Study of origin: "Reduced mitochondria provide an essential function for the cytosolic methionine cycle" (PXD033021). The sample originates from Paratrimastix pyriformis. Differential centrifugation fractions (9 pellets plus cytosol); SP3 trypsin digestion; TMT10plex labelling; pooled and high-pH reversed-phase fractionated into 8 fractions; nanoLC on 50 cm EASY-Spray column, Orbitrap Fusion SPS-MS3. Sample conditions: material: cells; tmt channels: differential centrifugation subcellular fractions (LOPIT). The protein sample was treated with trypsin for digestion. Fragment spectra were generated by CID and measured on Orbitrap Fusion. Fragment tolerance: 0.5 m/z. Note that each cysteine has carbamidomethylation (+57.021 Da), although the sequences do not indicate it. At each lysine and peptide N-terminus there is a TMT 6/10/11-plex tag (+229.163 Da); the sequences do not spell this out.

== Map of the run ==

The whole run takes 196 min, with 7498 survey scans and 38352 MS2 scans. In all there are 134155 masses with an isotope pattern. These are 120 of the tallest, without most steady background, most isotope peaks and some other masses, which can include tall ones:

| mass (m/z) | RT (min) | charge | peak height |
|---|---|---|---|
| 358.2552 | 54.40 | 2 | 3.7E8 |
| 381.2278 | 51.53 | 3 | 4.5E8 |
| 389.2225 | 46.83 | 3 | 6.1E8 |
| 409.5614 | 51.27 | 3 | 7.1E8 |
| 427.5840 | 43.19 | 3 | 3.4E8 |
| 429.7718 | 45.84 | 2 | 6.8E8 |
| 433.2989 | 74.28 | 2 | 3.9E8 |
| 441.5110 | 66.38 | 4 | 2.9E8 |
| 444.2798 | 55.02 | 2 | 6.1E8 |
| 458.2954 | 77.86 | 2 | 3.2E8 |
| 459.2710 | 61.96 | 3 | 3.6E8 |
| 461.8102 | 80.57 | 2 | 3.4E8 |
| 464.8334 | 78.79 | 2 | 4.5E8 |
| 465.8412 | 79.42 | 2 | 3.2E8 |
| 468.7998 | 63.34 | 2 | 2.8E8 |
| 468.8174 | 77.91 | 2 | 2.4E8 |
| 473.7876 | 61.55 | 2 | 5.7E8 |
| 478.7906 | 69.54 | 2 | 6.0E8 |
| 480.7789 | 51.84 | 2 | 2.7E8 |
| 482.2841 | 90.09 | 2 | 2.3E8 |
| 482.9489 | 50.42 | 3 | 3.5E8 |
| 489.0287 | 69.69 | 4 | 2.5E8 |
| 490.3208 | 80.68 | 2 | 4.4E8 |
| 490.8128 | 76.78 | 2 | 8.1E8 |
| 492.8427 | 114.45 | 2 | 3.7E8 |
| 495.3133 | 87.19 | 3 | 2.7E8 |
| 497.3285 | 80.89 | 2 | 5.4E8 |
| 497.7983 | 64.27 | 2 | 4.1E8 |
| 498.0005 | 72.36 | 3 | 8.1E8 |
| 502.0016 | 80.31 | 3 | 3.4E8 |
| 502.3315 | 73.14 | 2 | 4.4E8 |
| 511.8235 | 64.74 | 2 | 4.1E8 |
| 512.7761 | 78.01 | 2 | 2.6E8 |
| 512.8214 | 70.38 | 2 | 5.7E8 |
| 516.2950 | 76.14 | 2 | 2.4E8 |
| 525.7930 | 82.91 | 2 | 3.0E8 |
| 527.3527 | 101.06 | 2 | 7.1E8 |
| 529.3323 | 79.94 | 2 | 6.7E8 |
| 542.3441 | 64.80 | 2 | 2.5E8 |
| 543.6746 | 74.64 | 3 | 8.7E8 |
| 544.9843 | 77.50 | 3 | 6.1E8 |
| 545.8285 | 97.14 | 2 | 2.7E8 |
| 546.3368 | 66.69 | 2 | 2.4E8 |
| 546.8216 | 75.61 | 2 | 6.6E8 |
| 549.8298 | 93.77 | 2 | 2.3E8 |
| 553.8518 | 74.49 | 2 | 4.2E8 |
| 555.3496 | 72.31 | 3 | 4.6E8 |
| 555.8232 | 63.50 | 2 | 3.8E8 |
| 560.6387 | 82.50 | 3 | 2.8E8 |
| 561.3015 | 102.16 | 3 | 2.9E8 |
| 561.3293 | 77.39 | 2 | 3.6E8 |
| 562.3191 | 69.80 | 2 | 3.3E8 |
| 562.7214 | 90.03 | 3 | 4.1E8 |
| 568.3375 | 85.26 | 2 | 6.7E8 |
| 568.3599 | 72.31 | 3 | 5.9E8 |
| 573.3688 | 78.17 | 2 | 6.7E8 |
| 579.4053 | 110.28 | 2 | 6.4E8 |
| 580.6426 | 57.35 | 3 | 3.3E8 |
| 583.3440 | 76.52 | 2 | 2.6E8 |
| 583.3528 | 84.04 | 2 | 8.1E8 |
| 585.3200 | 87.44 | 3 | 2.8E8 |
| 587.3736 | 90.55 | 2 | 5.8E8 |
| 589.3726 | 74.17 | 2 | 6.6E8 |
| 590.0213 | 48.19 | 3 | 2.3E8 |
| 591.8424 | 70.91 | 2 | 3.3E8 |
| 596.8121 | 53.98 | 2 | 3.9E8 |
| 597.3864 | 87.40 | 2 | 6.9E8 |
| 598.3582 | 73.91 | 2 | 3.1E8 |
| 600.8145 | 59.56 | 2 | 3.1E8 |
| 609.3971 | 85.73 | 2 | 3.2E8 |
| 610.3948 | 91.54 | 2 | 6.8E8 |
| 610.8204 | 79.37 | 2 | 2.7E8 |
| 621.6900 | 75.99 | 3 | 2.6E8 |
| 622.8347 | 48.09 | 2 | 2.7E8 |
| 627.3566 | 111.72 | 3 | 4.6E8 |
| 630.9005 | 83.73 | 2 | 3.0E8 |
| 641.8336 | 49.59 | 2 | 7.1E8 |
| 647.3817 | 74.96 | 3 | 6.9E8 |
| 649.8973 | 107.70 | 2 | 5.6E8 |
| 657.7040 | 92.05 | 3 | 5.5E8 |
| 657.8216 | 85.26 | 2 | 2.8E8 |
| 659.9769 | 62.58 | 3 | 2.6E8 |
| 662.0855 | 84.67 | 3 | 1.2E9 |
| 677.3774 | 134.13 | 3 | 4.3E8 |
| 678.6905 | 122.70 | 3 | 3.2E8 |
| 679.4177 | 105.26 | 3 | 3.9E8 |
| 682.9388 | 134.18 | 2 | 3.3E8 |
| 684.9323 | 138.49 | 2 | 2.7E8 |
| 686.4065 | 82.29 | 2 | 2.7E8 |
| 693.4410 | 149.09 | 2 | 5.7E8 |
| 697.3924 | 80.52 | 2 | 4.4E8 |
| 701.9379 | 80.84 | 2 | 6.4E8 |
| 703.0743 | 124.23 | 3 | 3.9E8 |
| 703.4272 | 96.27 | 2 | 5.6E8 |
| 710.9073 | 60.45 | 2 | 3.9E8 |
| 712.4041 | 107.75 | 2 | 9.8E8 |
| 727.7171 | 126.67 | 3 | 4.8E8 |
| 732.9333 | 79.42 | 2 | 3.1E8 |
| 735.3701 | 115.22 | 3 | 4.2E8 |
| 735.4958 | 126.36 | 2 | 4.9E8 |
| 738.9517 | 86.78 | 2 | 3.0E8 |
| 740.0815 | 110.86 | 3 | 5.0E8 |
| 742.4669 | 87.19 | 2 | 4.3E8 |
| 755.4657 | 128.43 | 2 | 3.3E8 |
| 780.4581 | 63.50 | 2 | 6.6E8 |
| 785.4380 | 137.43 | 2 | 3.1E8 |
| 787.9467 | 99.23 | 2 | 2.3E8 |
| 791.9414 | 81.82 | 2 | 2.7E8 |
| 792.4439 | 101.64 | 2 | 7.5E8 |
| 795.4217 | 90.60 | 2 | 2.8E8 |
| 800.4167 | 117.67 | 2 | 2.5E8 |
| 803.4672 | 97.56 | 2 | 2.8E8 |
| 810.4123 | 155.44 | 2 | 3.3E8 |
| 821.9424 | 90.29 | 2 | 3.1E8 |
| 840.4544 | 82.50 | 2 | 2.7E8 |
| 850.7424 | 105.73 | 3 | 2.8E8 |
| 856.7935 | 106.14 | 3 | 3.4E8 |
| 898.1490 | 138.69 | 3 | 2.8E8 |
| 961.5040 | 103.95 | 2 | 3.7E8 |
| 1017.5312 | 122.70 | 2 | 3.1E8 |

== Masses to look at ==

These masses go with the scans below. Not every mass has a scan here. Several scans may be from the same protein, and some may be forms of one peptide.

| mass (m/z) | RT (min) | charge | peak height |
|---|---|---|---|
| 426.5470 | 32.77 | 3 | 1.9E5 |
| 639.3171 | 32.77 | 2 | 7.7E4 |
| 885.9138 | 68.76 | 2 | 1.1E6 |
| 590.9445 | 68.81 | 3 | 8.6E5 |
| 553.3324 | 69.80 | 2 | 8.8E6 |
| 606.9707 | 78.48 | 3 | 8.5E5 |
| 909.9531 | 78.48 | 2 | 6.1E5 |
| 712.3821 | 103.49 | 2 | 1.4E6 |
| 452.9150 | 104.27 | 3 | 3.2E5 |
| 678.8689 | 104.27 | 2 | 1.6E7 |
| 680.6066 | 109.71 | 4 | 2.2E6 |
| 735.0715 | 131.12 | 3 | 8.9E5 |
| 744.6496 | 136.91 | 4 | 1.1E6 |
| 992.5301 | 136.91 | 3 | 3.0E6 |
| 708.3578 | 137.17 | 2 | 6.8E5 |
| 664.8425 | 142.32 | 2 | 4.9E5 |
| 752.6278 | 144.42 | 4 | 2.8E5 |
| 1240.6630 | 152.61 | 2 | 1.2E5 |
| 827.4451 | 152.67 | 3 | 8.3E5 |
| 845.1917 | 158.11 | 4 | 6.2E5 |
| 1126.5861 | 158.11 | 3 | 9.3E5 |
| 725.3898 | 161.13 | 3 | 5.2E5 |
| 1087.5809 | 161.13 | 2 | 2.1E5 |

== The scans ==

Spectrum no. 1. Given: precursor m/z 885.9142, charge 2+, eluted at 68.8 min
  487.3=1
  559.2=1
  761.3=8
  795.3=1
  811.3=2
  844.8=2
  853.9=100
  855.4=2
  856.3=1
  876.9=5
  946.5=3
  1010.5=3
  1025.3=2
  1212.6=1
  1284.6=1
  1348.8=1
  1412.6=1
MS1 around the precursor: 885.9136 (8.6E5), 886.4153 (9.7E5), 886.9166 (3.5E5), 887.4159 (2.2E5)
Best hit: ESLSDM[Oxidation]CSELQAR (strong)
Assigned peaks:
  487.3=1 (y4)
  559.2=1 (unknown)
  761.3=8 (b5)
  795.3=1 (unknown)
  811.3=2 (unknown)
  844.8=2 (unknown)
  853.9=100 (unknown)
  855.4=2 (unknown)
  856.3=1 (unknown)
  876.9=5 (parent-18^2)
  946.5=3 (unknown)
  1010.5=3 (y8)
  1025.3=2 (unknown)
  1212.6=1 (unknown)
  1284.6=1 (b9)
  1348.8=1 (unknown)
  1412.6=1 (unknown)

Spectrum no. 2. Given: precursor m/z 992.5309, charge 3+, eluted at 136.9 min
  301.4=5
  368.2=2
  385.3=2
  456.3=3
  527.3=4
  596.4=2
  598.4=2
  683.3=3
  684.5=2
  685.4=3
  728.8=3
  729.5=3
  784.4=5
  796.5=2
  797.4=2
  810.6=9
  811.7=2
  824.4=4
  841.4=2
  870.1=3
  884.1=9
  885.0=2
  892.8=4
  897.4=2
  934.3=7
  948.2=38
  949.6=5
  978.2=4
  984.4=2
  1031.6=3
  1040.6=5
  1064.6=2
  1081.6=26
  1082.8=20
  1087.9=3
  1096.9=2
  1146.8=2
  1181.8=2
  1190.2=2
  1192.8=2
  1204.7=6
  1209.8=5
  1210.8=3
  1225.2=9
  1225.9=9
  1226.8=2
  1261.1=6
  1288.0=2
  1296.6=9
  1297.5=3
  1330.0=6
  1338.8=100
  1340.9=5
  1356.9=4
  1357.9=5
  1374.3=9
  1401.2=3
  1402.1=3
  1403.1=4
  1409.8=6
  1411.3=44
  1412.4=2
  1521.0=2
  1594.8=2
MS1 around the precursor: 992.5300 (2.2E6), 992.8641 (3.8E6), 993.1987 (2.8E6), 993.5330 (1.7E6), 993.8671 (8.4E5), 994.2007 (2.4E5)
Best hit: APEASRPWGFGAYFQPSITNIAPIR (very strong)
Assigned peaks:
  301.4=5 (b1)
  368.2=2 (y3-17)
  385.3=2 (y3)
  456.3=3 (y4)
  527.3=4 (b3)
  596.4=2 (unknown)
  598.4=2 (b4)
  683.3=3 (y6)
  684.5=2 (unknown)
  685.4=3 (b5)
  728.8=3 (b12^2)
  729.5=3 (unknown)
  784.4=5 (y7)
  796.5=2 (unknown)
  797.4=2 (unknown)
  810.6=9 (b13^2)
  811.7=2 (unknown)
  824.4=4 (unknown)
  841.4=2 (unknown)
  870.1=3 (unknown)
  884.1=9 (b14^2)
  885.0=2 (unknown)
  892.8=4 (unknown)
  897.4=2 (unknown)
  934.3=7 (unknown)
  948.2=38 (b15^2)
  949.6=5 (unknown)
  978.2=4 (unknown)
  984.4=2 (y9)
  1031.6=3 (unknown)
  1040.6=5 (unknown)
  1064.6=2 (unknown)
  1081.6=26 (y10)
  1082.8=20 (y10 isotope)
  1087.9=3 (unknown)
  1096.9=2 (unknown)
  1146.8=2 (unknown)
  1181.8=2 (b9)
  1190.2=2 (unknown)
  1192.8=2 (unknown)
  1204.7=6 (unknown)
  1209.8=5 (y11)
  1210.8=3 (y11 isotope)
  1225.2=9 (y22^2)
  1225.9=9 (unknown)
  1226.8=2 (unknown)
  1261.1=6 (unknown)
  1288.0=2 (unknown)
  1296.6=9 (b22^2)
  1297.5=3 (unknown)
  1330.0=6 (unknown)
  1338.8=100 (unknown)
  1340.9=5 (unknown)
  1356.9=4 (y12)
  1357.9=5 (unknown)
  1374.3=9 (unknown)
  1401.2=3 (b24^2)
  1402.1=3 (unknown)
  1403.1=4 (unknown)
  1409.8=6 (unknown)
  1411.3=44 (unknown)
  1412.4=2 (unknown)
  1521.0=2 (unknown)
  1594.8=2 (unknown)

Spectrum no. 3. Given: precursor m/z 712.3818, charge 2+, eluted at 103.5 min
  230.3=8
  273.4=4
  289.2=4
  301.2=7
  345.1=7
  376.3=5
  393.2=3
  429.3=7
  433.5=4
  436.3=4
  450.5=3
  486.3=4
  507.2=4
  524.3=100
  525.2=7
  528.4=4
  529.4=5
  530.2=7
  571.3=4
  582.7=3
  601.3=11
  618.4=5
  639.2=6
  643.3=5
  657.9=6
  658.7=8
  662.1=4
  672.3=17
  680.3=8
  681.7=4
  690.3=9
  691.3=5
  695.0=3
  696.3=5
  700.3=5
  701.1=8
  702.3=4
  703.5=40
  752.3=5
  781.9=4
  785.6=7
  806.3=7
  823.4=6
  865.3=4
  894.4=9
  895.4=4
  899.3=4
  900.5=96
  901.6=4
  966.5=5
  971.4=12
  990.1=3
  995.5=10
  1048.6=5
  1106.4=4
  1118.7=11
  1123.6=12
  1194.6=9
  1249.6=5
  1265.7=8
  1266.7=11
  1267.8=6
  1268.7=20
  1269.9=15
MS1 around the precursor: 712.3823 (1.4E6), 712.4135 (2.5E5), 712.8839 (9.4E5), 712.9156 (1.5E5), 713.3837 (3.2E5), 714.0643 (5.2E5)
Best hit: AQTAALDAFMR (very strong)
Assigned peaks:
  230.3=8 (unknown)
  273.4=4 (unknown)
  289.2=4 (unknown)
  301.2=7 (b1)
  345.1=7 (unknown)
  376.3=5 (unknown)
  393.2=3 (unknown)
  429.3=7 (b2)
  433.5=4 (unknown)
  436.3=4 (y3-17)
  450.5=3 (unknown)
  486.3=4 (unknown)
  507.2=4 (y4-17)
  524.3=100 (y4)
  525.2=7 (y4 isotope)
  528.4=4 (unknown)
  529.4=5 (unknown)
  530.2=7 (b3)
  571.3=4 (unknown)
  582.7=3 (unknown)
  601.3=11 (b4)
  618.4=5 (unknown)
  639.2=6 (unknown)
  643.3=5 (unknown)
  657.9=6 (unknown)
  658.7=8 (unknown)
  662.1=4 (unknown)
  672.3=17 (b5)
  680.3=8 (unknown)
  681.7=4 (unknown)
  690.3=9 (unknown)
  691.3=5 (unknown)
  695.0=3 (unknown)
  696.3=5 (unknown)
  700.3=5 (unknown)
  701.1=8 (unknown)
  702.3=4 (unknown)
  703.5=40 (parent-18^2)
  752.3=5 (unknown)
  781.9=4 (unknown)
  785.6=7 (b6)
  806.3=7 (unknown)
  823.4=6 (y7)
  865.3=4 (unknown)
  894.4=9 (y8)
  895.4=4 (y8 isotope)
  899.3=4 (unknown)
  900.5=96 (b7)
  901.6=4 (b7 isotope)
  966.5=5 (unknown)
  971.4=12 (b8)
  990.1=3 (unknown)
  995.5=10 (y9)
  1048.6=5 (unknown)
  1106.4=4 (y10-17)
  1118.7=11 (b9)
  1123.6=12 (y10)
  1194.6=9 (unknown)
  1249.6=5 (b10)
  1265.7=8 (unknown)
  1266.7=11 (unknown)
  1267.8=6 (unknown)
  1268.7=20 (unknown)
  1269.9=15 (unknown)

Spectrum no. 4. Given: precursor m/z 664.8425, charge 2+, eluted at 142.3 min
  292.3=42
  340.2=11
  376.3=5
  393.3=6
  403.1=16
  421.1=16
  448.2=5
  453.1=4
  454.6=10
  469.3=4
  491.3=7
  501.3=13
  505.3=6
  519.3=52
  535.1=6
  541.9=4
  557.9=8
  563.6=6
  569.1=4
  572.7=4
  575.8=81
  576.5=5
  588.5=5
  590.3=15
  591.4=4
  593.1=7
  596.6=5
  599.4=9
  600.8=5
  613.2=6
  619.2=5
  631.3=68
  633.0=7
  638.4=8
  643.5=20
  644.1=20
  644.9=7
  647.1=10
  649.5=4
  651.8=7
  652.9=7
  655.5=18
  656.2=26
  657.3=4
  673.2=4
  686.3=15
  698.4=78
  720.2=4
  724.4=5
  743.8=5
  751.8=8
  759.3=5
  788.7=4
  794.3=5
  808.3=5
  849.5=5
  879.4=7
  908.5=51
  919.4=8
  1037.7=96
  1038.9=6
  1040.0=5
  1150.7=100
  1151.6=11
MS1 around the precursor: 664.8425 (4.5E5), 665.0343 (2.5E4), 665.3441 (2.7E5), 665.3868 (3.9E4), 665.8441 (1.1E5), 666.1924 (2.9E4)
Best hit: FASYPIELC (very strong)
Assigned peaks:
  292.3=42 (y2)
  340.2=11 (unknown)
  376.3=5 (unknown)
  393.3=6 (unknown)
  403.1=16 (y3-18)
  421.1=16 (y3)
  448.2=5 (b2)
  453.1=4 (unknown)
  454.6=10 (unknown)
  469.3=4 (unknown)
  491.3=7 (unknown)
  501.3=13 (unknown)
  505.3=6 (unknown)
  519.3=52 (unknown)
  535.1=6 (unknown)
  541.9=4 (unknown)
  557.9=8 (unknown)
  563.6=6 (unknown)
  569.1=4 (unknown)
  572.7=4 (unknown)
  575.8=81 (unknown)
  576.5=5 (unknown)
  588.5=5 (unknown)
  590.3=15 (unknown)
  591.4=4 (unknown)
  593.1=7 (unknown)
  596.6=5 (unknown)
  599.4=9 (unknown)
  600.8=5 (unknown)
  613.2=6 (unknown)
  619.2=5 (unknown)
  631.3=68 (y5)
  633.0=7 (unknown)
  638.4=8 (unknown)
  643.5=20 (unknown)
  644.1=20 (unknown)
  644.9=7 (unknown)
  647.1=10 (unknown)
  649.5=4 (unknown)
  651.8=7 (unknown)
  652.9=7 (unknown)
  655.5=18 (unknown)
  656.2=26 (parent-18^2)
  657.3=4 (unknown)
  673.2=4 (unknown)
  686.3=15 (unknown)
  698.4=78 (b4)
  720.2=4 (unknown)
  724.4=5 (unknown)
  743.8=5 (unknown)
  751.8=8 (unknown)
  759.3=5 (unknown)
  788.7=4 (unknown)
  794.3=5 (y6)
  808.3=5 (unknown)
  849.5=5 (unknown)
  879.4=7 (unknown)
  908.5=51 (b6)
  919.4=8 (unknown)
  1037.7=96 (b7)
  1038.9=6 (b7 isotope)
  1040.0=5 (unknown)
  1150.7=100 (b8)
  1151.6=11 (b8 isotope)

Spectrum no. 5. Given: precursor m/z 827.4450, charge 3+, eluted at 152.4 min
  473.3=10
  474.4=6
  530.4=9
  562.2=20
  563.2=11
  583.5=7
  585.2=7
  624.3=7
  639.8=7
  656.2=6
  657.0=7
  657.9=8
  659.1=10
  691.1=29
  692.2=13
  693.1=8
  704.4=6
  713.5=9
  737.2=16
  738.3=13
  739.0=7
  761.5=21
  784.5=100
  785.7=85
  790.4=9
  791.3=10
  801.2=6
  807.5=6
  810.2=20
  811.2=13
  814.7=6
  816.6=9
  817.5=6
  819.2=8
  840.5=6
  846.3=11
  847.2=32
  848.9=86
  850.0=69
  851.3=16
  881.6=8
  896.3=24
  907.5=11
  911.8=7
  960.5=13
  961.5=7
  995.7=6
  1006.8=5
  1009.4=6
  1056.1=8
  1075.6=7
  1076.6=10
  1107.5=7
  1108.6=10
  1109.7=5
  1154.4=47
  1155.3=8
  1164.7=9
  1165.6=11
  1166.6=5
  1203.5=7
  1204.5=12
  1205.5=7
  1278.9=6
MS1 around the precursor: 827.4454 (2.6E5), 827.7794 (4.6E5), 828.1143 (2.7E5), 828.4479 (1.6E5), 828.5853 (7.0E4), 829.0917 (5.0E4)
Best hit: IEIAQPPWLQDLGVECQVR (very strong)
Assigned peaks:
  473.3=10 (unknown)
  474.4=6 (unknown)
  530.4=9 (unknown)
  562.2=20 (y4)
  563.2=11 (unknown)
  583.5=7 (unknown)
  585.2=7 (b3)
  624.3=7 (unknown)
  639.8=7 (unknown)
  656.2=6 (unknown)
  657.0=7 (unknown)
  657.9=8 (unknown)
  659.1=10 (y11^2)
  691.1=29 (y5)
  692.2=13 (y5 isotope)
  693.1=8 (unknown)
  704.4=6 (unknown)
  713.5=9 (unknown)
  737.2=16 (unknown)
  738.3=13 (unknown)
  739.0=7 (unknown)
  761.5=21 (unknown)
  784.5=100 (b5)
  785.7=85 (unknown)
  790.4=9 (y6)
  791.3=10 (unknown)
  801.2=6 (unknown)
  807.5=6 (unknown)
  810.2=20 (unknown)
  811.2=13 (unknown)
  814.7=6 (unknown)
  816.6=9 (unknown)
  817.5=6 (unknown)
  819.2=8 (unknown)
  840.5=6 (unknown)
  846.3=11 (b13^2)
  847.2=32 (y7)
  848.9=86 (y14^2)
  850.0=69 (unknown)
  851.3=16 (unknown)
  881.6=8 (unknown)
  896.3=24 (unknown)
  907.5=11 (unknown)
  911.8=7 (unknown)
  960.5=13 (y8)
  961.5=7 (unknown)
  995.7=6 (unknown)
  1006.8=5 (unknown)
  1009.4=6 (unknown)
  1056.1=8 (unknown)
  1075.6=7 (y9)
  1076.6=10 (unknown)
  1107.5=7 (unknown)
  1108.6=10 (unknown)
  1109.7=5 (unknown)
  1154.4=47 (unknown)
  1155.3=8 (unknown)
  1164.7=9 (b8)
  1165.6=11 (unknown)
  1166.6=5 (unknown)
  1203.5=7 (y10)
  1204.5=12 (unknown)
  1205.5=7 (unknown)
  1278.9=6 (unknown)

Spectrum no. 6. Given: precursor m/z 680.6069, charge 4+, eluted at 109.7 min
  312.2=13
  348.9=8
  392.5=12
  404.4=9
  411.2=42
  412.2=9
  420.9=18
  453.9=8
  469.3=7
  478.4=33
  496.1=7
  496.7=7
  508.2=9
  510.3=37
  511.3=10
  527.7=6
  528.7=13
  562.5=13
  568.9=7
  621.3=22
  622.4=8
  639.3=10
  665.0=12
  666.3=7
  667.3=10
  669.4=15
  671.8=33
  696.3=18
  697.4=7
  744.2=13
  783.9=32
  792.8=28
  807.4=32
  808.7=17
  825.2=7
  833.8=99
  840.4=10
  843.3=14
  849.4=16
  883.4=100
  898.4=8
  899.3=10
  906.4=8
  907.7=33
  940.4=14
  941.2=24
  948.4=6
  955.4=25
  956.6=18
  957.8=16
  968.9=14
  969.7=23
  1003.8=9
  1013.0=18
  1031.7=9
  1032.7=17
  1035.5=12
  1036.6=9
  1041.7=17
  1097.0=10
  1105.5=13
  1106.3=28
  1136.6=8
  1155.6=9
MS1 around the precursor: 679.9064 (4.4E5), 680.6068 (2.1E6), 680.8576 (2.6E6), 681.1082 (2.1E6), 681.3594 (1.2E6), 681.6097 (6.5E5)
Best hit: YDLWVETPHPVVVN[Deamidated]GSGEVVHR (very strong)
Assigned peaks:
  312.2=13 (y2)
  348.9=8 (y6^2)
  392.5=12 (unknown)
  404.4=9 (unknown)
  411.2=42 (y3)
  412.2=9 (y3 isotope)
  420.9=18 (y8^2)
  453.9=8 (b5^2)
  469.3=7 (unknown)
  478.4=33 (y9^2)
  496.1=7 (unknown)
  496.7=7 (unknown)
  508.2=9 (b2)
  510.3=37 (y4)
  511.3=10 (y4 isotope)
  527.7=6 (y10^2)
  528.7=13 (unknown)
  562.5=13 (unknown)
  568.9=7 (unknown)
  621.3=22 (b3)
  622.4=8 (b3 isotope)
  639.3=10 (y5)
  665.0=12 (unknown)
  666.3=7 (y13-18^2)
  667.3=10 (unknown)
  669.4=15 (unknown)
  671.8=33 (unknown)
  696.3=18 (y6)
  697.4=7 (y6 isotope)
  744.2=13 (y14^2)
  783.9=32 (b11^2)
  792.8=28 (unknown)
  807.4=32 (b4)
  808.7=17 (unknown)
  825.2=7 (unknown)
  833.8=99 (b12^2)
  840.4=10 (y8)
  843.3=14 (unknown)
  849.4=16 (unknown)
  883.4=100 (b13^2)
  898.4=8 (y17-18^2)
  899.3=10 (unknown)
  906.4=8 (b5)
  907.7=33 (y17^2)
  940.4=14 (b14^2)
  941.2=24 (unknown)
  948.4=6 (unknown)
  955.4=25 (y9)
  956.6=18 (unknown)
  957.8=16 (unknown)
  968.9=14 (b15^2)
  969.7=23 (unknown)
  1003.8=9 (unknown)
  1013.0=18 (b16^2)
  1031.7=9 (unknown)
  1032.7=17 (unknown)
  1035.5=12 (b6)
  1036.6=9 (b6 isotope)
  1041.7=17 (unknown)
  1097.0=10 (unknown)
  1105.5=13 (b18^2)
  1106.3=28 (unknown)
  1136.6=8 (b7)
  1155.6=9 (unknown)

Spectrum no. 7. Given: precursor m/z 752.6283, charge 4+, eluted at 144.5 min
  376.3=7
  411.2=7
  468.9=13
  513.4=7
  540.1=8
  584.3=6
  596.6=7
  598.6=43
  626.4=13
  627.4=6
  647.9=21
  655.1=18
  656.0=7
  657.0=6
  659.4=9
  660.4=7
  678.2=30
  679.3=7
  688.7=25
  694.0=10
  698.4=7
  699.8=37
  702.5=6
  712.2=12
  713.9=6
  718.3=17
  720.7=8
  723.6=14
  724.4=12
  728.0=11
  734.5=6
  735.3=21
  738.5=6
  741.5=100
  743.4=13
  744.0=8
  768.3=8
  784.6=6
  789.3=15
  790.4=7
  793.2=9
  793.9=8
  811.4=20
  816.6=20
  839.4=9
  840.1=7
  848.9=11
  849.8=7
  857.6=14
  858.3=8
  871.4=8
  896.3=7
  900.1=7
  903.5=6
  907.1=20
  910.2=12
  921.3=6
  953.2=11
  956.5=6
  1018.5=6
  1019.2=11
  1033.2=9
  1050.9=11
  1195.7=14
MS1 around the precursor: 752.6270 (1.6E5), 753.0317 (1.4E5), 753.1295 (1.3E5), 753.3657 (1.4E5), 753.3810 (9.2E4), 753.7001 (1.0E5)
Best hit: ALVLYYNEVQSCQAQTAALDAFM[Oxidation]R (very strong)
Assigned peaks:
  376.3=7 (unknown)
  411.2=7 (unknown)
  468.9=13 (y3)
  513.4=7 (b3)
  540.1=8 (y4)
  584.3=6 (unknown)
  596.6=7 (unknown)
  598.6=43 (unknown)
  626.4=13 (b4)
  627.4=6 (b4 isotope)
  647.9=21 (unknown)
  655.1=18 (y5)
  656.0=7 (y5 isotope)
  657.0=6 (unknown)
  659.4=9 (unknown)
  660.4=7 (unknown)
  678.2=30 (unknown)
  679.3=7 (unknown)
  688.7=25 (unknown)
  694.0=10 (unknown)
  698.4=7 (unknown)
  699.8=37 (unknown)
  702.5=6 (unknown)
  712.2=12 (unknown)
  713.9=6 (unknown)
  718.3=17 (unknown)
  720.7=8 (unknown)
  723.6=14 (unknown)
  724.4=12 (unknown)
  728.0=11 (unknown)
  734.5=6 (unknown)
  735.3=21 (unknown)
  738.5=6 (unknown)
  741.5=100 (unknown)
  743.4=13 (unknown)
  744.0=8 (unknown)
  768.3=8 (y6)
  784.6=6 (unknown)
  789.3=15 (b5)
  790.4=7 (b5 isotope)
  793.2=9 (y14^2)
  793.9=8 (unknown)
  811.4=20 (unknown)
  816.6=20 (unknown)
  839.4=9 (y7)
  840.1=7 (unknown)
  848.9=11 (unknown)
  849.8=7 (unknown)
  857.6=14 (y15^2)
  858.3=8 (unknown)
  871.4=8 (unknown)
  896.3=7 (unknown)
  900.1=7 (unknown)
  903.5=6 (unknown)
  907.1=20 (y16^2)
  910.2=12 (y8)
  921.3=6 (unknown)
  953.2=11 (unknown)
  956.5=6 (unknown)
  1018.5=6 (unknown)
  1019.2=11 (unknown)
  1033.2=9 (unknown)
  1050.9=11 (unknown)
  1195.7=14 (unknown)

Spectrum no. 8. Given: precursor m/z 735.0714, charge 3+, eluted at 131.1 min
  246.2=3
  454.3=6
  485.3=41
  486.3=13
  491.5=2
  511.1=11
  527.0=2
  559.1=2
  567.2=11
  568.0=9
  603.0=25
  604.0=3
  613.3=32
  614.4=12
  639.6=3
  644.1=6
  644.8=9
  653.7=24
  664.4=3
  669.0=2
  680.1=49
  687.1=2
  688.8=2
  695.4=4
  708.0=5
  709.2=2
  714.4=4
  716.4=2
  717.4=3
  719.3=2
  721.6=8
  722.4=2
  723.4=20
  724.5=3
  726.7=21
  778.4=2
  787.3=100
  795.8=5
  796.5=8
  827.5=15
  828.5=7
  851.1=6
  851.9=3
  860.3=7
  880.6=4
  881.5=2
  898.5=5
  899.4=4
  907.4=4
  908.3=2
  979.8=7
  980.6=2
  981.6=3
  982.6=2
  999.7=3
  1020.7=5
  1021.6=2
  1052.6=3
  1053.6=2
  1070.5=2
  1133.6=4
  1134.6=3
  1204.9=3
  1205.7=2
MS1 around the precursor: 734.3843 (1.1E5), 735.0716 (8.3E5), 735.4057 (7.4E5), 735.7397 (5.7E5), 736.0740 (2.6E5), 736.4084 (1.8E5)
Best hit: SM[Oxidation]SLNELLATATLQPAAAR (very strong)
Assigned peaks:
  246.2=3 (y2)
  454.3=6 (unknown)
  485.3=41 (y5)
  486.3=13 (y5 isotope)
  491.5=2 (unknown)
  511.1=11 (b7^2)
  527.0=2 (unknown)
  559.1=2 (unknown)
  567.2=11 (b8^2)
  568.0=9 (unknown)
  603.0=25 (b9^2)
  604.0=3 (unknown)
  613.3=32 (y6)
  614.4=12 (y6 isotope)
  639.6=3 (unknown)
  644.1=6 (unknown)
  644.8=9 (b10-18^2 or b10-17^2)
  653.7=24 (b10^2)
  664.4=3 (b4)
  669.0=2 (unknown)
  680.1=49 (b11-18^2)
  687.1=2 (unknown)
  688.8=2 (unknown)
  695.4=4 (unknown)
  708.0=5 (unknown)
  709.2=2 (unknown)
  714.4=4 (unknown)
  716.4=2 (unknown)
  717.4=3 (unknown)
  719.3=2 (unknown)
  721.6=8 (unknown)
  722.4=2 (unknown)
  723.4=20 (unknown)
  724.5=3 (unknown)
  726.7=21 (y7)
  778.4=2 (b5)
  787.3=100 (b13-18^2)
  795.8=5 (unknown)
  796.5=8 (unknown)
  827.5=15 (y8)
  828.5=7 (y8 isotope)
  851.1=6 (unknown)
  851.9=3 (unknown)
  860.3=7 (unknown)
  880.6=4 (unknown)
  881.5=2 (unknown)
  898.5=5 (y9)
  899.4=4 (unknown)
  907.4=4 (b6)
  908.3=2 (b6 isotope)
  979.8=7 (b17^2)
  980.6=2 (unknown)
  981.6=3 (unknown)
  982.6=2 (unknown)
  999.7=3 (y10)
  1020.7=5 (b7)
  1021.6=2 (b7 isotope)
  1052.6=3 (unknown)
  1053.6=2 (unknown)
  1070.5=2 (y11)
  1133.6=4 (b8)
  1134.6=3 (b8 isotope)
  1204.9=3 (unknown)
  1205.7=2 (unknown)

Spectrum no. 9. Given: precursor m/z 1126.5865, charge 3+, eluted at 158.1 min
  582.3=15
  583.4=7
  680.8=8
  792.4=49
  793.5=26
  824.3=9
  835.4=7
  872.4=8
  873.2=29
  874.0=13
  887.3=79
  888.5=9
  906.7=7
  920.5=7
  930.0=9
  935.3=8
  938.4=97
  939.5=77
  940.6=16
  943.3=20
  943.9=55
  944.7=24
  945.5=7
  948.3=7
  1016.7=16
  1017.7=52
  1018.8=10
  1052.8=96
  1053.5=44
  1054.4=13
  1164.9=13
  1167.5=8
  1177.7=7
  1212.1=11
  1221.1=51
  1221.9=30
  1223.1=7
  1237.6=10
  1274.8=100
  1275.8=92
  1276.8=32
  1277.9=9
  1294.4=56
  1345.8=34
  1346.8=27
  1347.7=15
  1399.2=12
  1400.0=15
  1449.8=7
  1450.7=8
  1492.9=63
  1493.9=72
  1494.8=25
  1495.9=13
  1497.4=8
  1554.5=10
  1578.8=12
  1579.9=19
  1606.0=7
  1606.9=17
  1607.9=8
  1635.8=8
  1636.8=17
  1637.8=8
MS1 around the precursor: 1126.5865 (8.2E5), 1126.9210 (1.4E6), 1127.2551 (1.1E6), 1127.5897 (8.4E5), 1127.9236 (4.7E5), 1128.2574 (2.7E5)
Best hit: DSFMLDPETLAEGHIFAPGSQIPLPVNPR (very strong)
Assigned peaks:
  582.3=15 (y5)
  583.4=7 (y5 isotope)
  680.8=8 (unknown)
  792.4=49 (y7)
  793.5=26 (y7 isotope)
  824.3=9 (unknown)
  835.4=7 (unknown)
  872.4=8 (y16^2)
  873.2=29 (unknown)
  874.0=13 (unknown)
  887.3=79 (b14^2)
  888.5=9 (unknown)
  906.7=7 (unknown)
  920.5=7 (b6-18)
  930.0=9 (unknown)
  935.3=8 (unknown)
  938.4=97 (b6)
  939.5=77 (unknown)
  940.6=16 (unknown)
  943.3=20 (unknown)
  943.9=55 (b15^2)
  944.7=24 (unknown)
  945.5=7 (unknown)
  948.3=7 (unknown)
  1016.7=16 (unknown)
  1017.7=52 (unknown)
  1018.8=10 (unknown)
  1052.8=96 (b17^2)
  1053.5=44 (unknown)
  1054.4=13 (unknown)
  1164.9=13 (unknown)
  1167.5=8 (unknown)
  1177.7=7 (y11)
  1212.1=11 (unknown)
  1221.1=51 (y23^2)
  1221.9=30 (unknown)
  1223.1=7 (unknown)
  1237.6=10 (unknown)
  1274.8=100 (y12)
  1275.8=92 (y12 isotope)
  1276.8=32 (unknown)
  1277.9=9 (unknown)
  1294.4=56 (unknown)
  1345.8=34 (y13)
  1346.8=27 (y13 isotope)
  1347.7=15 (unknown)
  1399.2=12 (unknown)
  1400.0=15 (unknown)
  1449.8=7 (b11)
  1450.7=8 (unknown)
  1492.9=63 (y14)
  1493.9=72 (y14 isotope)
  1494.8=25 (unknown)
  1495.9=13 (unknown)
  1497.4=8 (unknown)
  1554.5=10 (unknown)
  1578.8=12 (b12)
  1579.9=19 (unknown)
  1606.0=7 (y15)
  1606.9=17 (unknown)
  1607.9=8 (unknown)
  1635.8=8 (b13)
  1636.8=17 (unknown)
  1637.8=8 (unknown)

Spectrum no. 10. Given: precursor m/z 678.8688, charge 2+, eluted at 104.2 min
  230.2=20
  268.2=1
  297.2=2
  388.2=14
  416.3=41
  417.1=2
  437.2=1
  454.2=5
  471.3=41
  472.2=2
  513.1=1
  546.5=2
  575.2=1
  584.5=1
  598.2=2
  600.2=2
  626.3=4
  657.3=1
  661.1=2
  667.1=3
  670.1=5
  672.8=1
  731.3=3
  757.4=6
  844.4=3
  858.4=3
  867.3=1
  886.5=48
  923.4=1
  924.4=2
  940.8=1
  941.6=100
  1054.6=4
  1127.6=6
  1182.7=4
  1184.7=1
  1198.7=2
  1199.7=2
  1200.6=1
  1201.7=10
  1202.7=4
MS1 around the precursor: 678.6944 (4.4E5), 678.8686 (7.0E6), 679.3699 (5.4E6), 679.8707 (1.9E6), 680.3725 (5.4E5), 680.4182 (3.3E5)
Best hit: WPLMEPAQR (very strong)
Assigned peaks:
  230.2=20 (unknown)
  268.2=1 (unknown)
  297.2=2 (unknown)
  388.2=14 (a1)
  416.3=41 (b1)
  417.1=2 (b1 isotope)
  437.2=1 (unknown)
  454.2=5 (y4-17)
  471.3=41 (y4)
  472.2=2 (y4 isotope)
  513.1=1 (unknown)
  546.5=2 (unknown)
  575.2=1 (unknown)
  584.5=1 (unknown)
  598.2=2 (unknown)
  600.2=2 (y5)
  626.3=4 (b3)
  657.3=1 (unknown)
  661.1=2 (unknown)
  667.1=3 (unknown)
  670.1=5 (parent-18^2)
  672.8=1 (unknown)
  731.3=3 (y6)
  757.4=6 (b4)
  844.4=3 (y7)
  858.4=3 (a5)
  867.3=1 (unknown)
  886.5=48 (b5)
  923.4=1 (unknown)
  924.4=2 (y8-17)
  940.8=1 (unknown)
  941.6=100 (y8)
  1054.6=4 (b7)
  1127.6=6 (unknown)
  1182.7=4 (b8)
  1184.7=1 (unknown)
  1198.7=2 (unknown)
  1199.7=2 (unknown)
  1200.6=1 (unknown)
  1201.7=10 (unknown)
  1202.7=4 (unknown)

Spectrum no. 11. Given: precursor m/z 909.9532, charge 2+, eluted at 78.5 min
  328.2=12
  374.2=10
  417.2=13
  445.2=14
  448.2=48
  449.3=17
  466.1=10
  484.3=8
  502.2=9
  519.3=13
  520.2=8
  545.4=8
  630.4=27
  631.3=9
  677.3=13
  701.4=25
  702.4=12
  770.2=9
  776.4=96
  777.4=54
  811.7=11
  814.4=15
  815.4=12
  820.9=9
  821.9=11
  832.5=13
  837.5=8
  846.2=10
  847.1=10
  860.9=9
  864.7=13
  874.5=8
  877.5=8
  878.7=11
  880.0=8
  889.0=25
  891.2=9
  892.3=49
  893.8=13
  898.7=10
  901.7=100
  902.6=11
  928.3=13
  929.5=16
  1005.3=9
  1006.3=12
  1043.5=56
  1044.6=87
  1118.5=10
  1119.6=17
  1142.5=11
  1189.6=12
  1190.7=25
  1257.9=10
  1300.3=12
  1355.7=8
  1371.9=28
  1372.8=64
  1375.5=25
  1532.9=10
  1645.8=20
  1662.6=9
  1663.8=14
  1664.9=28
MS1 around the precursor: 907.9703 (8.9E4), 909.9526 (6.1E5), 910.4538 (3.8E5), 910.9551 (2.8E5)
Best hit: GSAGQALNDVNDCIR (very strong)
Assigned peaks:
  328.2=12 (unknown)
  374.2=10 (b2)
  417.2=13 (a3)
  445.2=14 (b3)
  448.2=48 (y3)
  449.3=17 (y3 isotope)
  466.1=10 (unknown)
  484.3=8 (b4-18)
  502.2=9 (b4)
  519.3=13 (unknown)
  520.2=8 (unknown)
  545.4=8 (y4-18)
  630.4=27 (b5)
  631.3=9 (b5 isotope)
  677.3=13 (y5)
  701.4=25 (b6)
  702.4=12 (b6 isotope)
  770.2=9 (unknown)
  776.4=96 (y6)
  777.4=54 (y6 isotope)
  811.7=11 (unknown)
  814.4=15 (b7)
  815.4=12 (unknown)
  820.9=9 (unknown)
  821.9=11 (unknown)
  832.5=13 (unknown)
  837.5=8 (unknown)
  846.2=10 (unknown)
  847.1=10 (unknown)
  860.9=9 (unknown)
  864.7=13 (unknown)
  874.5=8 (unknown)
  877.5=8 (unknown)
  878.7=11 (unknown)
  880.0=8 (unknown)
  889.0=25 (unknown)
  891.2=9 (y7)
  892.3=49 (unknown)
  893.8=13 (unknown)
  898.7=10 (unknown)
  901.7=100 (unknown)
  902.6=11 (unknown)
  928.3=13 (b8)
  929.5=16 (unknown)
  1005.3=9 (y8)
  1006.3=12 (unknown)
  1043.5=56 (b9)
  1044.6=87 (unknown)
  1118.5=10 (y9)
  1119.6=17 (unknown)
  1142.5=11 (b10)
  1189.6=12 (y10)
  1190.7=25 (unknown)
  1257.9=10 (unknown)
  1300.3=12 (unknown)
  1355.7=8 (unknown)
  1371.9=28 (unknown)
  1372.8=64 (unknown)
  1375.5=25 (unknown)
  1532.9=10 (y14)
  1645.8=20 (unknown)
  1662.6=9 (unknown)
  1663.8=14 (unknown)
  1664.9=28 (unknown)

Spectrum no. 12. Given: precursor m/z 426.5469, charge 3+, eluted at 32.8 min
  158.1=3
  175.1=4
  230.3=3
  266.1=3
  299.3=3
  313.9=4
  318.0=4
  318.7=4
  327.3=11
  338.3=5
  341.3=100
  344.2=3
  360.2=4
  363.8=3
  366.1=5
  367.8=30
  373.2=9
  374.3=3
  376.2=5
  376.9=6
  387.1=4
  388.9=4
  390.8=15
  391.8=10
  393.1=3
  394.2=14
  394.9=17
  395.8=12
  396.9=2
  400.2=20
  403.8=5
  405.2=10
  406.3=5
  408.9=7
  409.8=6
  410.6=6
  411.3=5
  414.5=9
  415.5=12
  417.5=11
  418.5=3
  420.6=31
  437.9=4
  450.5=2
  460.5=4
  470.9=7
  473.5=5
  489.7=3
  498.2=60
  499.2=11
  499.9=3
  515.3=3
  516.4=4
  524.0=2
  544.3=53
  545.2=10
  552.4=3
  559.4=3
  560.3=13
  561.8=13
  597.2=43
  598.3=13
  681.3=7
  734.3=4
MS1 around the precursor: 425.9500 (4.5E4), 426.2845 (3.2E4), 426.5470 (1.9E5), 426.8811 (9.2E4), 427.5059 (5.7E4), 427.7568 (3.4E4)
Best hit: NAEHVCYR (very strong)
Assigned peaks:
  158.1=3 (y1-17)
  175.1=4 (y1)
  230.3=3 (unknown)
  266.1=3 (unknown)
  299.3=3 (unknown)
  313.9=4 (unknown)
  318.0=4 (unknown)
  318.7=4 (unknown)
  327.3=11 (unknown)
  338.3=5 (unknown)
  341.3=100 (b4^2)
  344.2=3 (b1)
  360.2=4 (unknown)
  363.8=3 (unknown)
  366.1=5 (unknown)
  367.8=30 (y5^2)
  373.2=9 (unknown)
  374.3=3 (unknown)
  376.2=5 (unknown)
  376.9=6 (unknown)
  387.1=4 (unknown)
  388.9=4 (unknown)
  390.8=15 (b5^2)
  391.8=10 (unknown)
  393.1=3 (unknown)
  394.2=14 (unknown)
  394.9=17 (unknown)
  395.8=12 (unknown)
  396.9=2 (unknown)
  400.2=20 (unknown)
  403.8=5 (unknown)
  405.2=10 (unknown)
  406.3=5 (unknown)
  408.9=7 (unknown)
  409.8=6 (unknown)
  410.6=6 (unknown)
  411.3=5 (unknown)
  414.5=9 (unknown)
  415.5=12 (unknown)
  417.5=11 (unknown)
  418.5=3 (unknown)
  420.6=31 (parent-18^3)
  437.9=4 (unknown)
  450.5=2 (unknown)
  460.5=4 (unknown)
  470.9=7 (unknown)
  473.5=5 (unknown)
  489.7=3 (unknown)
  498.2=60 (y3)
  499.2=11 (y3 isotope)
  499.9=3 (unknown)
  515.3=3 (unknown)
  516.4=4 (a3)
  524.0=2 (unknown)
  544.3=53 (b3)
  545.2=10 (b3 isotope)
  552.4=3 (unknown)
  559.4=3 (unknown)
  560.3=13 (unknown)
  561.8=13 (unknown)
  597.2=43 (y4)
  598.3=13 (y4 isotope)
  681.3=7 (b4)
  734.3=4 (y5)

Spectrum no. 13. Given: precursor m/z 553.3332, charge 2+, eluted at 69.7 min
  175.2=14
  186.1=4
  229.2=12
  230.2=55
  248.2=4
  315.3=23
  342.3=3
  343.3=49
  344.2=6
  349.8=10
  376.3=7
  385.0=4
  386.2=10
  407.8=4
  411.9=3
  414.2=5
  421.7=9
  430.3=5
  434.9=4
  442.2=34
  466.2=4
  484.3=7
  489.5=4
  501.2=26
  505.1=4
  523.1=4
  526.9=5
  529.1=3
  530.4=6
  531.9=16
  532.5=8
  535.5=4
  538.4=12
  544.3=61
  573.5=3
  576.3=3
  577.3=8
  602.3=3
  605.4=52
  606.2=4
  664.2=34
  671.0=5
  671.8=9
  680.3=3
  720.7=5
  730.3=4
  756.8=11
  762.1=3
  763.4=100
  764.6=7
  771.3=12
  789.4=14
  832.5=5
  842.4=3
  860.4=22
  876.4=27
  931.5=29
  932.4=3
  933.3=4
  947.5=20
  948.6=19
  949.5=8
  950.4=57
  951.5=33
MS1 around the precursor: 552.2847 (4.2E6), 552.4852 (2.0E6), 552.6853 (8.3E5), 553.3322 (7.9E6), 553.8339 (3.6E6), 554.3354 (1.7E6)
Best hit: IVYPSAAR (very strong)
Assigned peaks:
  175.2=14 (y1)
  186.1=4 (unknown)
  229.2=12 (unknown)
  230.2=55 (unknown)
  248.2=4 (unknown)
  315.3=23 (a1)
  342.3=3 (unknown)
  343.3=49 (b1)
  344.2=6 (unknown)
  349.8=10 (unknown)
  376.3=7 (unknown)
  385.0=4 (unknown)
  386.2=10 (y4-18)
  407.8=4 (unknown)
  411.9=3 (unknown)
  414.2=5 (unknown)
  421.7=9 (unknown)
  430.3=5 (unknown)
  434.9=4 (unknown)
  442.2=34 (b2)
  466.2=4 (unknown)
  484.3=7 (y5-17)
  489.5=4 (unknown)
  501.2=26 (y5)
  505.1=4 (unknown)
  523.1=4 (unknown)
  526.9=5 (unknown)
  529.1=3 (unknown)
  530.4=6 (unknown)
  531.9=16 (unknown)
  532.5=8 (unknown)
  535.5=4 (unknown)
  538.4=12 (unknown)
  544.3=61 (parent-18^2)
  573.5=3 (unknown)
  576.3=3 (unknown)
  577.3=8 (a3)
  602.3=3 (unknown)
  605.4=52 (b3)
  606.2=4 (b3 isotope)
  664.2=34 (y6)
  671.0=5 (unknown)
  671.8=9 (unknown)
  680.3=3 (unknown)
  720.7=5 (unknown)
  730.3=4 (unknown)
  756.8=11 (unknown)
  762.1=3 (unknown)
  763.4=100 (y7)
  764.6=7 (y7 isotope)
  771.3=12 (unknown)
  789.4=14 (b5)
  832.5=5 (unknown)
  842.4=3 (b6-18)
  860.4=22 (b6)
  876.4=27 (unknown)
  931.5=29 (b7)
  932.4=3 (b7 isotope)
  933.3=4 (unknown)
  947.5=20 (unknown)
  948.6=19 (unknown)
  949.5=8 (unknown)
  950.4=57 (unknown)
  951.5=33 (unknown)

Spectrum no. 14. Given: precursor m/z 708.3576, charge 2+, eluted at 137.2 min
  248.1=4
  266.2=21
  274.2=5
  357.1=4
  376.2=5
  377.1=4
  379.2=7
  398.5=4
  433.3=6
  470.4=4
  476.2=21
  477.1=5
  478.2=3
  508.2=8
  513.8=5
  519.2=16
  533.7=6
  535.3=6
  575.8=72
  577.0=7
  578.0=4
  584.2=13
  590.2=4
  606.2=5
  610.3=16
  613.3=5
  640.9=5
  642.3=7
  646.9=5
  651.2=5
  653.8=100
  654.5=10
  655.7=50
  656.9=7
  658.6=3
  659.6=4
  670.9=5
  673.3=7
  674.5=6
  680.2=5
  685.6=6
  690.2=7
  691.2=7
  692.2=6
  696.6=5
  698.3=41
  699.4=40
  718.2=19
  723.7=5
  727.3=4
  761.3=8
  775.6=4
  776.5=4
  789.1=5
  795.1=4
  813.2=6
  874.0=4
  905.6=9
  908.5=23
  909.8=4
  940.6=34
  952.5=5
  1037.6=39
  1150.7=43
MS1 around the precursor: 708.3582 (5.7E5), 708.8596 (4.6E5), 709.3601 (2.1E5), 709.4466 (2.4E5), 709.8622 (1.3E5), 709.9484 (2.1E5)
Compared with scan 4, this peptide measures about 87.03 Da heavier. The peaks in common include that scan's b4, b6, b7 and b8. Shifted by that mass: scan 4's b2 to 535.3 (b3 here), y2 to 379.2 (y3 here), y3 to 508.2 (y4 here), y5 to 718.2 (y6 here).
Best hit: FASYPIELCS (very strong)
Assigned peaks:
  248.1=4 (y2-18)
  266.2=21 (y2)
  274.2=5 (unknown)
  357.1=4 (unknown)
  376.2=5 (unknown)
  377.1=4 (unknown)
  379.2=7 (y3)
  398.5=4 (unknown)
  433.3=6 (unknown)
  470.4=4 (unknown)
  476.2=21 (unknown)
  477.1=5 (unknown)
  478.2=3 (unknown)
  508.2=8 (y4)
  513.8=5 (unknown)
  519.2=16 (unknown)
  533.7=6 (unknown)
  535.3=6 (b3)
  575.8=72 (unknown)
  577.0=7 (unknown)
  578.0=4 (unknown)
  584.2=13 (unknown)
  590.2=4 (unknown)
  606.2=5 (unknown)
  610.3=16 (unknown)
  613.3=5 (unknown)
  640.9=5 (unknown)
  642.3=7 (unknown)
  646.9=5 (unknown)
  651.2=5 (unknown)
  653.8=100 (unknown)
  654.5=10 (unknown)
  655.7=50 (unknown)
  656.9=7 (unknown)
  658.6=3 (unknown)
  659.6=4 (unknown)
  670.9=5 (unknown)
  673.3=7 (unknown)
  674.5=6 (unknown)
  680.2=5 (unknown)
  685.6=6 (unknown)
  690.2=7 (unknown)
  691.2=7 (unknown)
  692.2=6 (unknown)
  696.6=5 (unknown)
  698.3=41 (b4)
  699.4=40 (unknown)
  718.2=19 (y6)
  723.7=5 (unknown)
  727.3=4 (unknown)
  761.3=8 (unknown)
  775.6=4 (unknown)
  776.5=4 (unknown)
  789.1=5 (unknown)
  795.1=4 (unknown)
  813.2=6 (unknown)
  874.0=4 (unknown)
  905.6=9 (unknown)
  908.5=23 (b6)
  909.8=4 (unknown)
  940.6=34 (unknown)
  952.5=5 (unknown)
  1037.6=39 (b7)
  1150.7=43 (b8)

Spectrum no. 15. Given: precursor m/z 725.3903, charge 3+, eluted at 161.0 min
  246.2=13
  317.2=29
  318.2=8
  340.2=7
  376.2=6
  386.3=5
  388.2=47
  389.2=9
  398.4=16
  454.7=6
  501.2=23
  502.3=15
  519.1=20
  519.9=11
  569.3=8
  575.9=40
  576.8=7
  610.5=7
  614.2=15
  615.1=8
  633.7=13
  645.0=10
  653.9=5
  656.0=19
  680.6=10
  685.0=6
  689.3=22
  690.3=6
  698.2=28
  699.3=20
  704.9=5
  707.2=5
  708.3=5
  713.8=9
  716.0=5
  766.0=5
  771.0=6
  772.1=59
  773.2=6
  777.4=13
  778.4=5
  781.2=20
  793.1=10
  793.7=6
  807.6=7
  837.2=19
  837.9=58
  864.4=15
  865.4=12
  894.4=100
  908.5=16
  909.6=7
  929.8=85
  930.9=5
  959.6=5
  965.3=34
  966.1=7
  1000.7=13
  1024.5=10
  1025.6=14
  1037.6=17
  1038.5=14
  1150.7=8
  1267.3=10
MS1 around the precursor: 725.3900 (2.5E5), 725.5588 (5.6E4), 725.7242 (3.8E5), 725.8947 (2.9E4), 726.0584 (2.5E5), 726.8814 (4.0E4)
Compared with scan 14, this peptide measures about 758.45 Da heavier. Recurring here: scan 14's b4, b6, b7 and b8. Moved by the same mass: scan 14's y2 to 1024.5 (y9 here).
Best hit: FASYPIELCSYLLAAAR (very strong)
Assigned peaks:
  246.2=13 (y2)
  317.2=29 (y3)
  318.2=8 (unknown)
  340.2=7 (unknown)
  376.2=6 (unknown)
  386.3=5 (unknown)
  388.2=47 (y4)
  389.2=9 (y4 isotope)
  398.4=16 (b5^2)
  454.7=6 (unknown)
  501.2=23 (y5)
  502.3=15 (unknown)
  519.1=20 (unknown)
  519.9=11 (unknown)
  569.3=8 (y10^2)
  575.9=40 (b8^2)
  576.8=7 (unknown)
  610.5=7 (unknown)
  614.2=15 (y6)
  615.1=8 (unknown)
  633.7=13 (y11^2)
  645.0=10 (unknown)
  653.9=5 (unknown)
  656.0=19 (b9^2)
  680.6=10 (unknown)
  685.0=6 (unknown)
  689.3=22 (unknown)
  690.3=6 (unknown)
  698.2=28 (b4)
  699.3=20 (unknown)
  704.9=5 (unknown)
  707.2=5 (unknown)
  708.3=5 (unknown)
  713.8=9 (unknown)
  716.0=5 (unknown)
  766.0=5 (unknown)
  771.0=6 (unknown)
  772.1=59 (b11-18^2)
  773.2=6 (unknown)
  777.4=13 (y7)
  778.4=5 (y7 isotope)
  781.2=20 (b11^2)
  793.1=10 (unknown)
  793.7=6 (unknown)
  807.6=7 (unknown)
  837.2=19 (b12^2)
  837.9=58 (unknown)
  864.4=15 (y8)
  865.4=12 (unknown)
  894.4=100 (b13^2)
  908.5=16 (b6)
  909.6=7 (b6 isotope)
  929.8=85 (b14^2)
  930.9=5 (unknown)
  959.6=5 (unknown)
  965.3=34 (b15^2)
  966.1=7 (unknown)
  1000.7=13 (b16^2)
  1024.5=10 (y9)
  1025.6=14 (unknown)
  1037.6=17 (b7)
  1038.5=14 (b7 isotope)
  1150.7=8 (b8)
  1267.3=10 (unknown)

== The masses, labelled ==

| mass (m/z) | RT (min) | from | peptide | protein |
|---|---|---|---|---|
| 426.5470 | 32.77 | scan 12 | NAEHVCYR | HECT E3 ubiquitin ligase (A0ABQ8U8Q8) |
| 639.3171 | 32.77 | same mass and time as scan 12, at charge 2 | NAEHVCYR | HECT E3 ubiquitin ligase (A0ABQ8U8Q8) |
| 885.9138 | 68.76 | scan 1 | ESLSDM[Oxidation]CSELQAR | HECT E3 ubiquitin ligase (A0ABQ8U8Q8) |
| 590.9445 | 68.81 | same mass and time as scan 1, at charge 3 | ESLSDM[Oxidation]CSELQAR | HECT E3 ubiquitin ligase (A0ABQ8U8Q8) |
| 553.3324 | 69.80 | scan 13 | IVYPSAAR | HECT E3 ubiquitin ligase (A0ABQ8U8Q8) |
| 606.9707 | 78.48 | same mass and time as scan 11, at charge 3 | GSAGQALNDVNDCIR | HECT E3 ubiquitin ligase (A0ABQ8U8Q8) |
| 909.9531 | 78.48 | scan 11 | GSAGQALNDVNDCIR | HECT E3 ubiquitin ligase (A0ABQ8U8Q8) |
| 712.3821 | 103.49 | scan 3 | AQTAALDAFMR | HECT E3 ubiquitin ligase (A0ABQ8U8Q8) |
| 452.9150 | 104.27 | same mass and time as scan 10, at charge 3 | WPLMEPAQR | HECT E3 ubiquitin ligase (A0ABQ8U8Q8) |
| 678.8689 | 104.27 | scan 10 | WPLMEPAQR | HECT E3 ubiquitin ligase (A0ABQ8U8Q8) |
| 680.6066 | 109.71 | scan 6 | YDLWVETPHPVVVN[Deamidated]GSGEVVHR | HECT E3 ubiquitin ligase (A0ABQ8U8Q8) |
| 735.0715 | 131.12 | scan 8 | SM[Oxidation]SLNELLATATLQPAAAR | HECT E3 ubiquitin ligase (A0ABQ8U8Q8) |
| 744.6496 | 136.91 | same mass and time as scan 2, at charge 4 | APEASRPWGFGAYFQPSITNIAPIR | HECT E3 ubiquitin ligase (A0ABQ8U8Q8) |
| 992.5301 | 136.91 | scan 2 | APEASRPWGFGAYFQPSITNIAPIR | HECT E3 ubiquitin ligase (A0ABQ8U8Q8) |
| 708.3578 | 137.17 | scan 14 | FASYPIELCS | HECT E3 ubiquitin ligase (A0ABQ8U8Q8) |
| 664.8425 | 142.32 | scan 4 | FASYPIELC | HECT E3 ubiquitin ligase (A0ABQ8U8Q8) |
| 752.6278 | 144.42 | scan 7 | ALVLYYNEVQSCQAQTAALDAFM[Oxidation]R | HECT E3 ubiquitin ligase (A0ABQ8U8Q8) |
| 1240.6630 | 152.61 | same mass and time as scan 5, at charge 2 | IEIAQPPWLQDLGVECQVR | HECT E3 ubiquitin ligase (A0ABQ8U8Q8) |
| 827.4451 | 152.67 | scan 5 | IEIAQPPWLQDLGVECQVR | HECT E3 ubiquitin ligase (A0ABQ8U8Q8) |
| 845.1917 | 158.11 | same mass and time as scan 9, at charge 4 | DSFMLDPETLAEGHIFAPGSQIPLPVNPR | HECT E3 ubiquitin ligase (A0ABQ8U8Q8) |
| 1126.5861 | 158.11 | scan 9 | DSFMLDPETLAEGHIFAPGSQIPLPVNPR | HECT E3 ubiquitin ligase (A0ABQ8U8Q8) |
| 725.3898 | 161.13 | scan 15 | FASYPIELCSYLLAAAR | HECT E3 ubiquitin ligase (A0ABQ8U8Q8) |
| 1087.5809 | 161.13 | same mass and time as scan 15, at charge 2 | FASYPIELCSYLLAAAR | HECT E3 ubiquitin ligase (A0ABQ8U8Q8) |

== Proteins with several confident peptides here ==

- Scans 1, 2, 3, 4, 5, 6, 7, 8, 9, 10, 11, 12, 13, 14 and 15: 15 peptides of HECT E3 ubiquitin ligase (PAPYR_11101, A0ABQ8U8Q8). These scans cover residues 1681-1697, 1737-1744, 2260-2302, 2493-2500, 2640-2654, 2663-2671, 2784-2824, 2882-2906, 3214-3226 and 3252-3280 of its 3582 residues.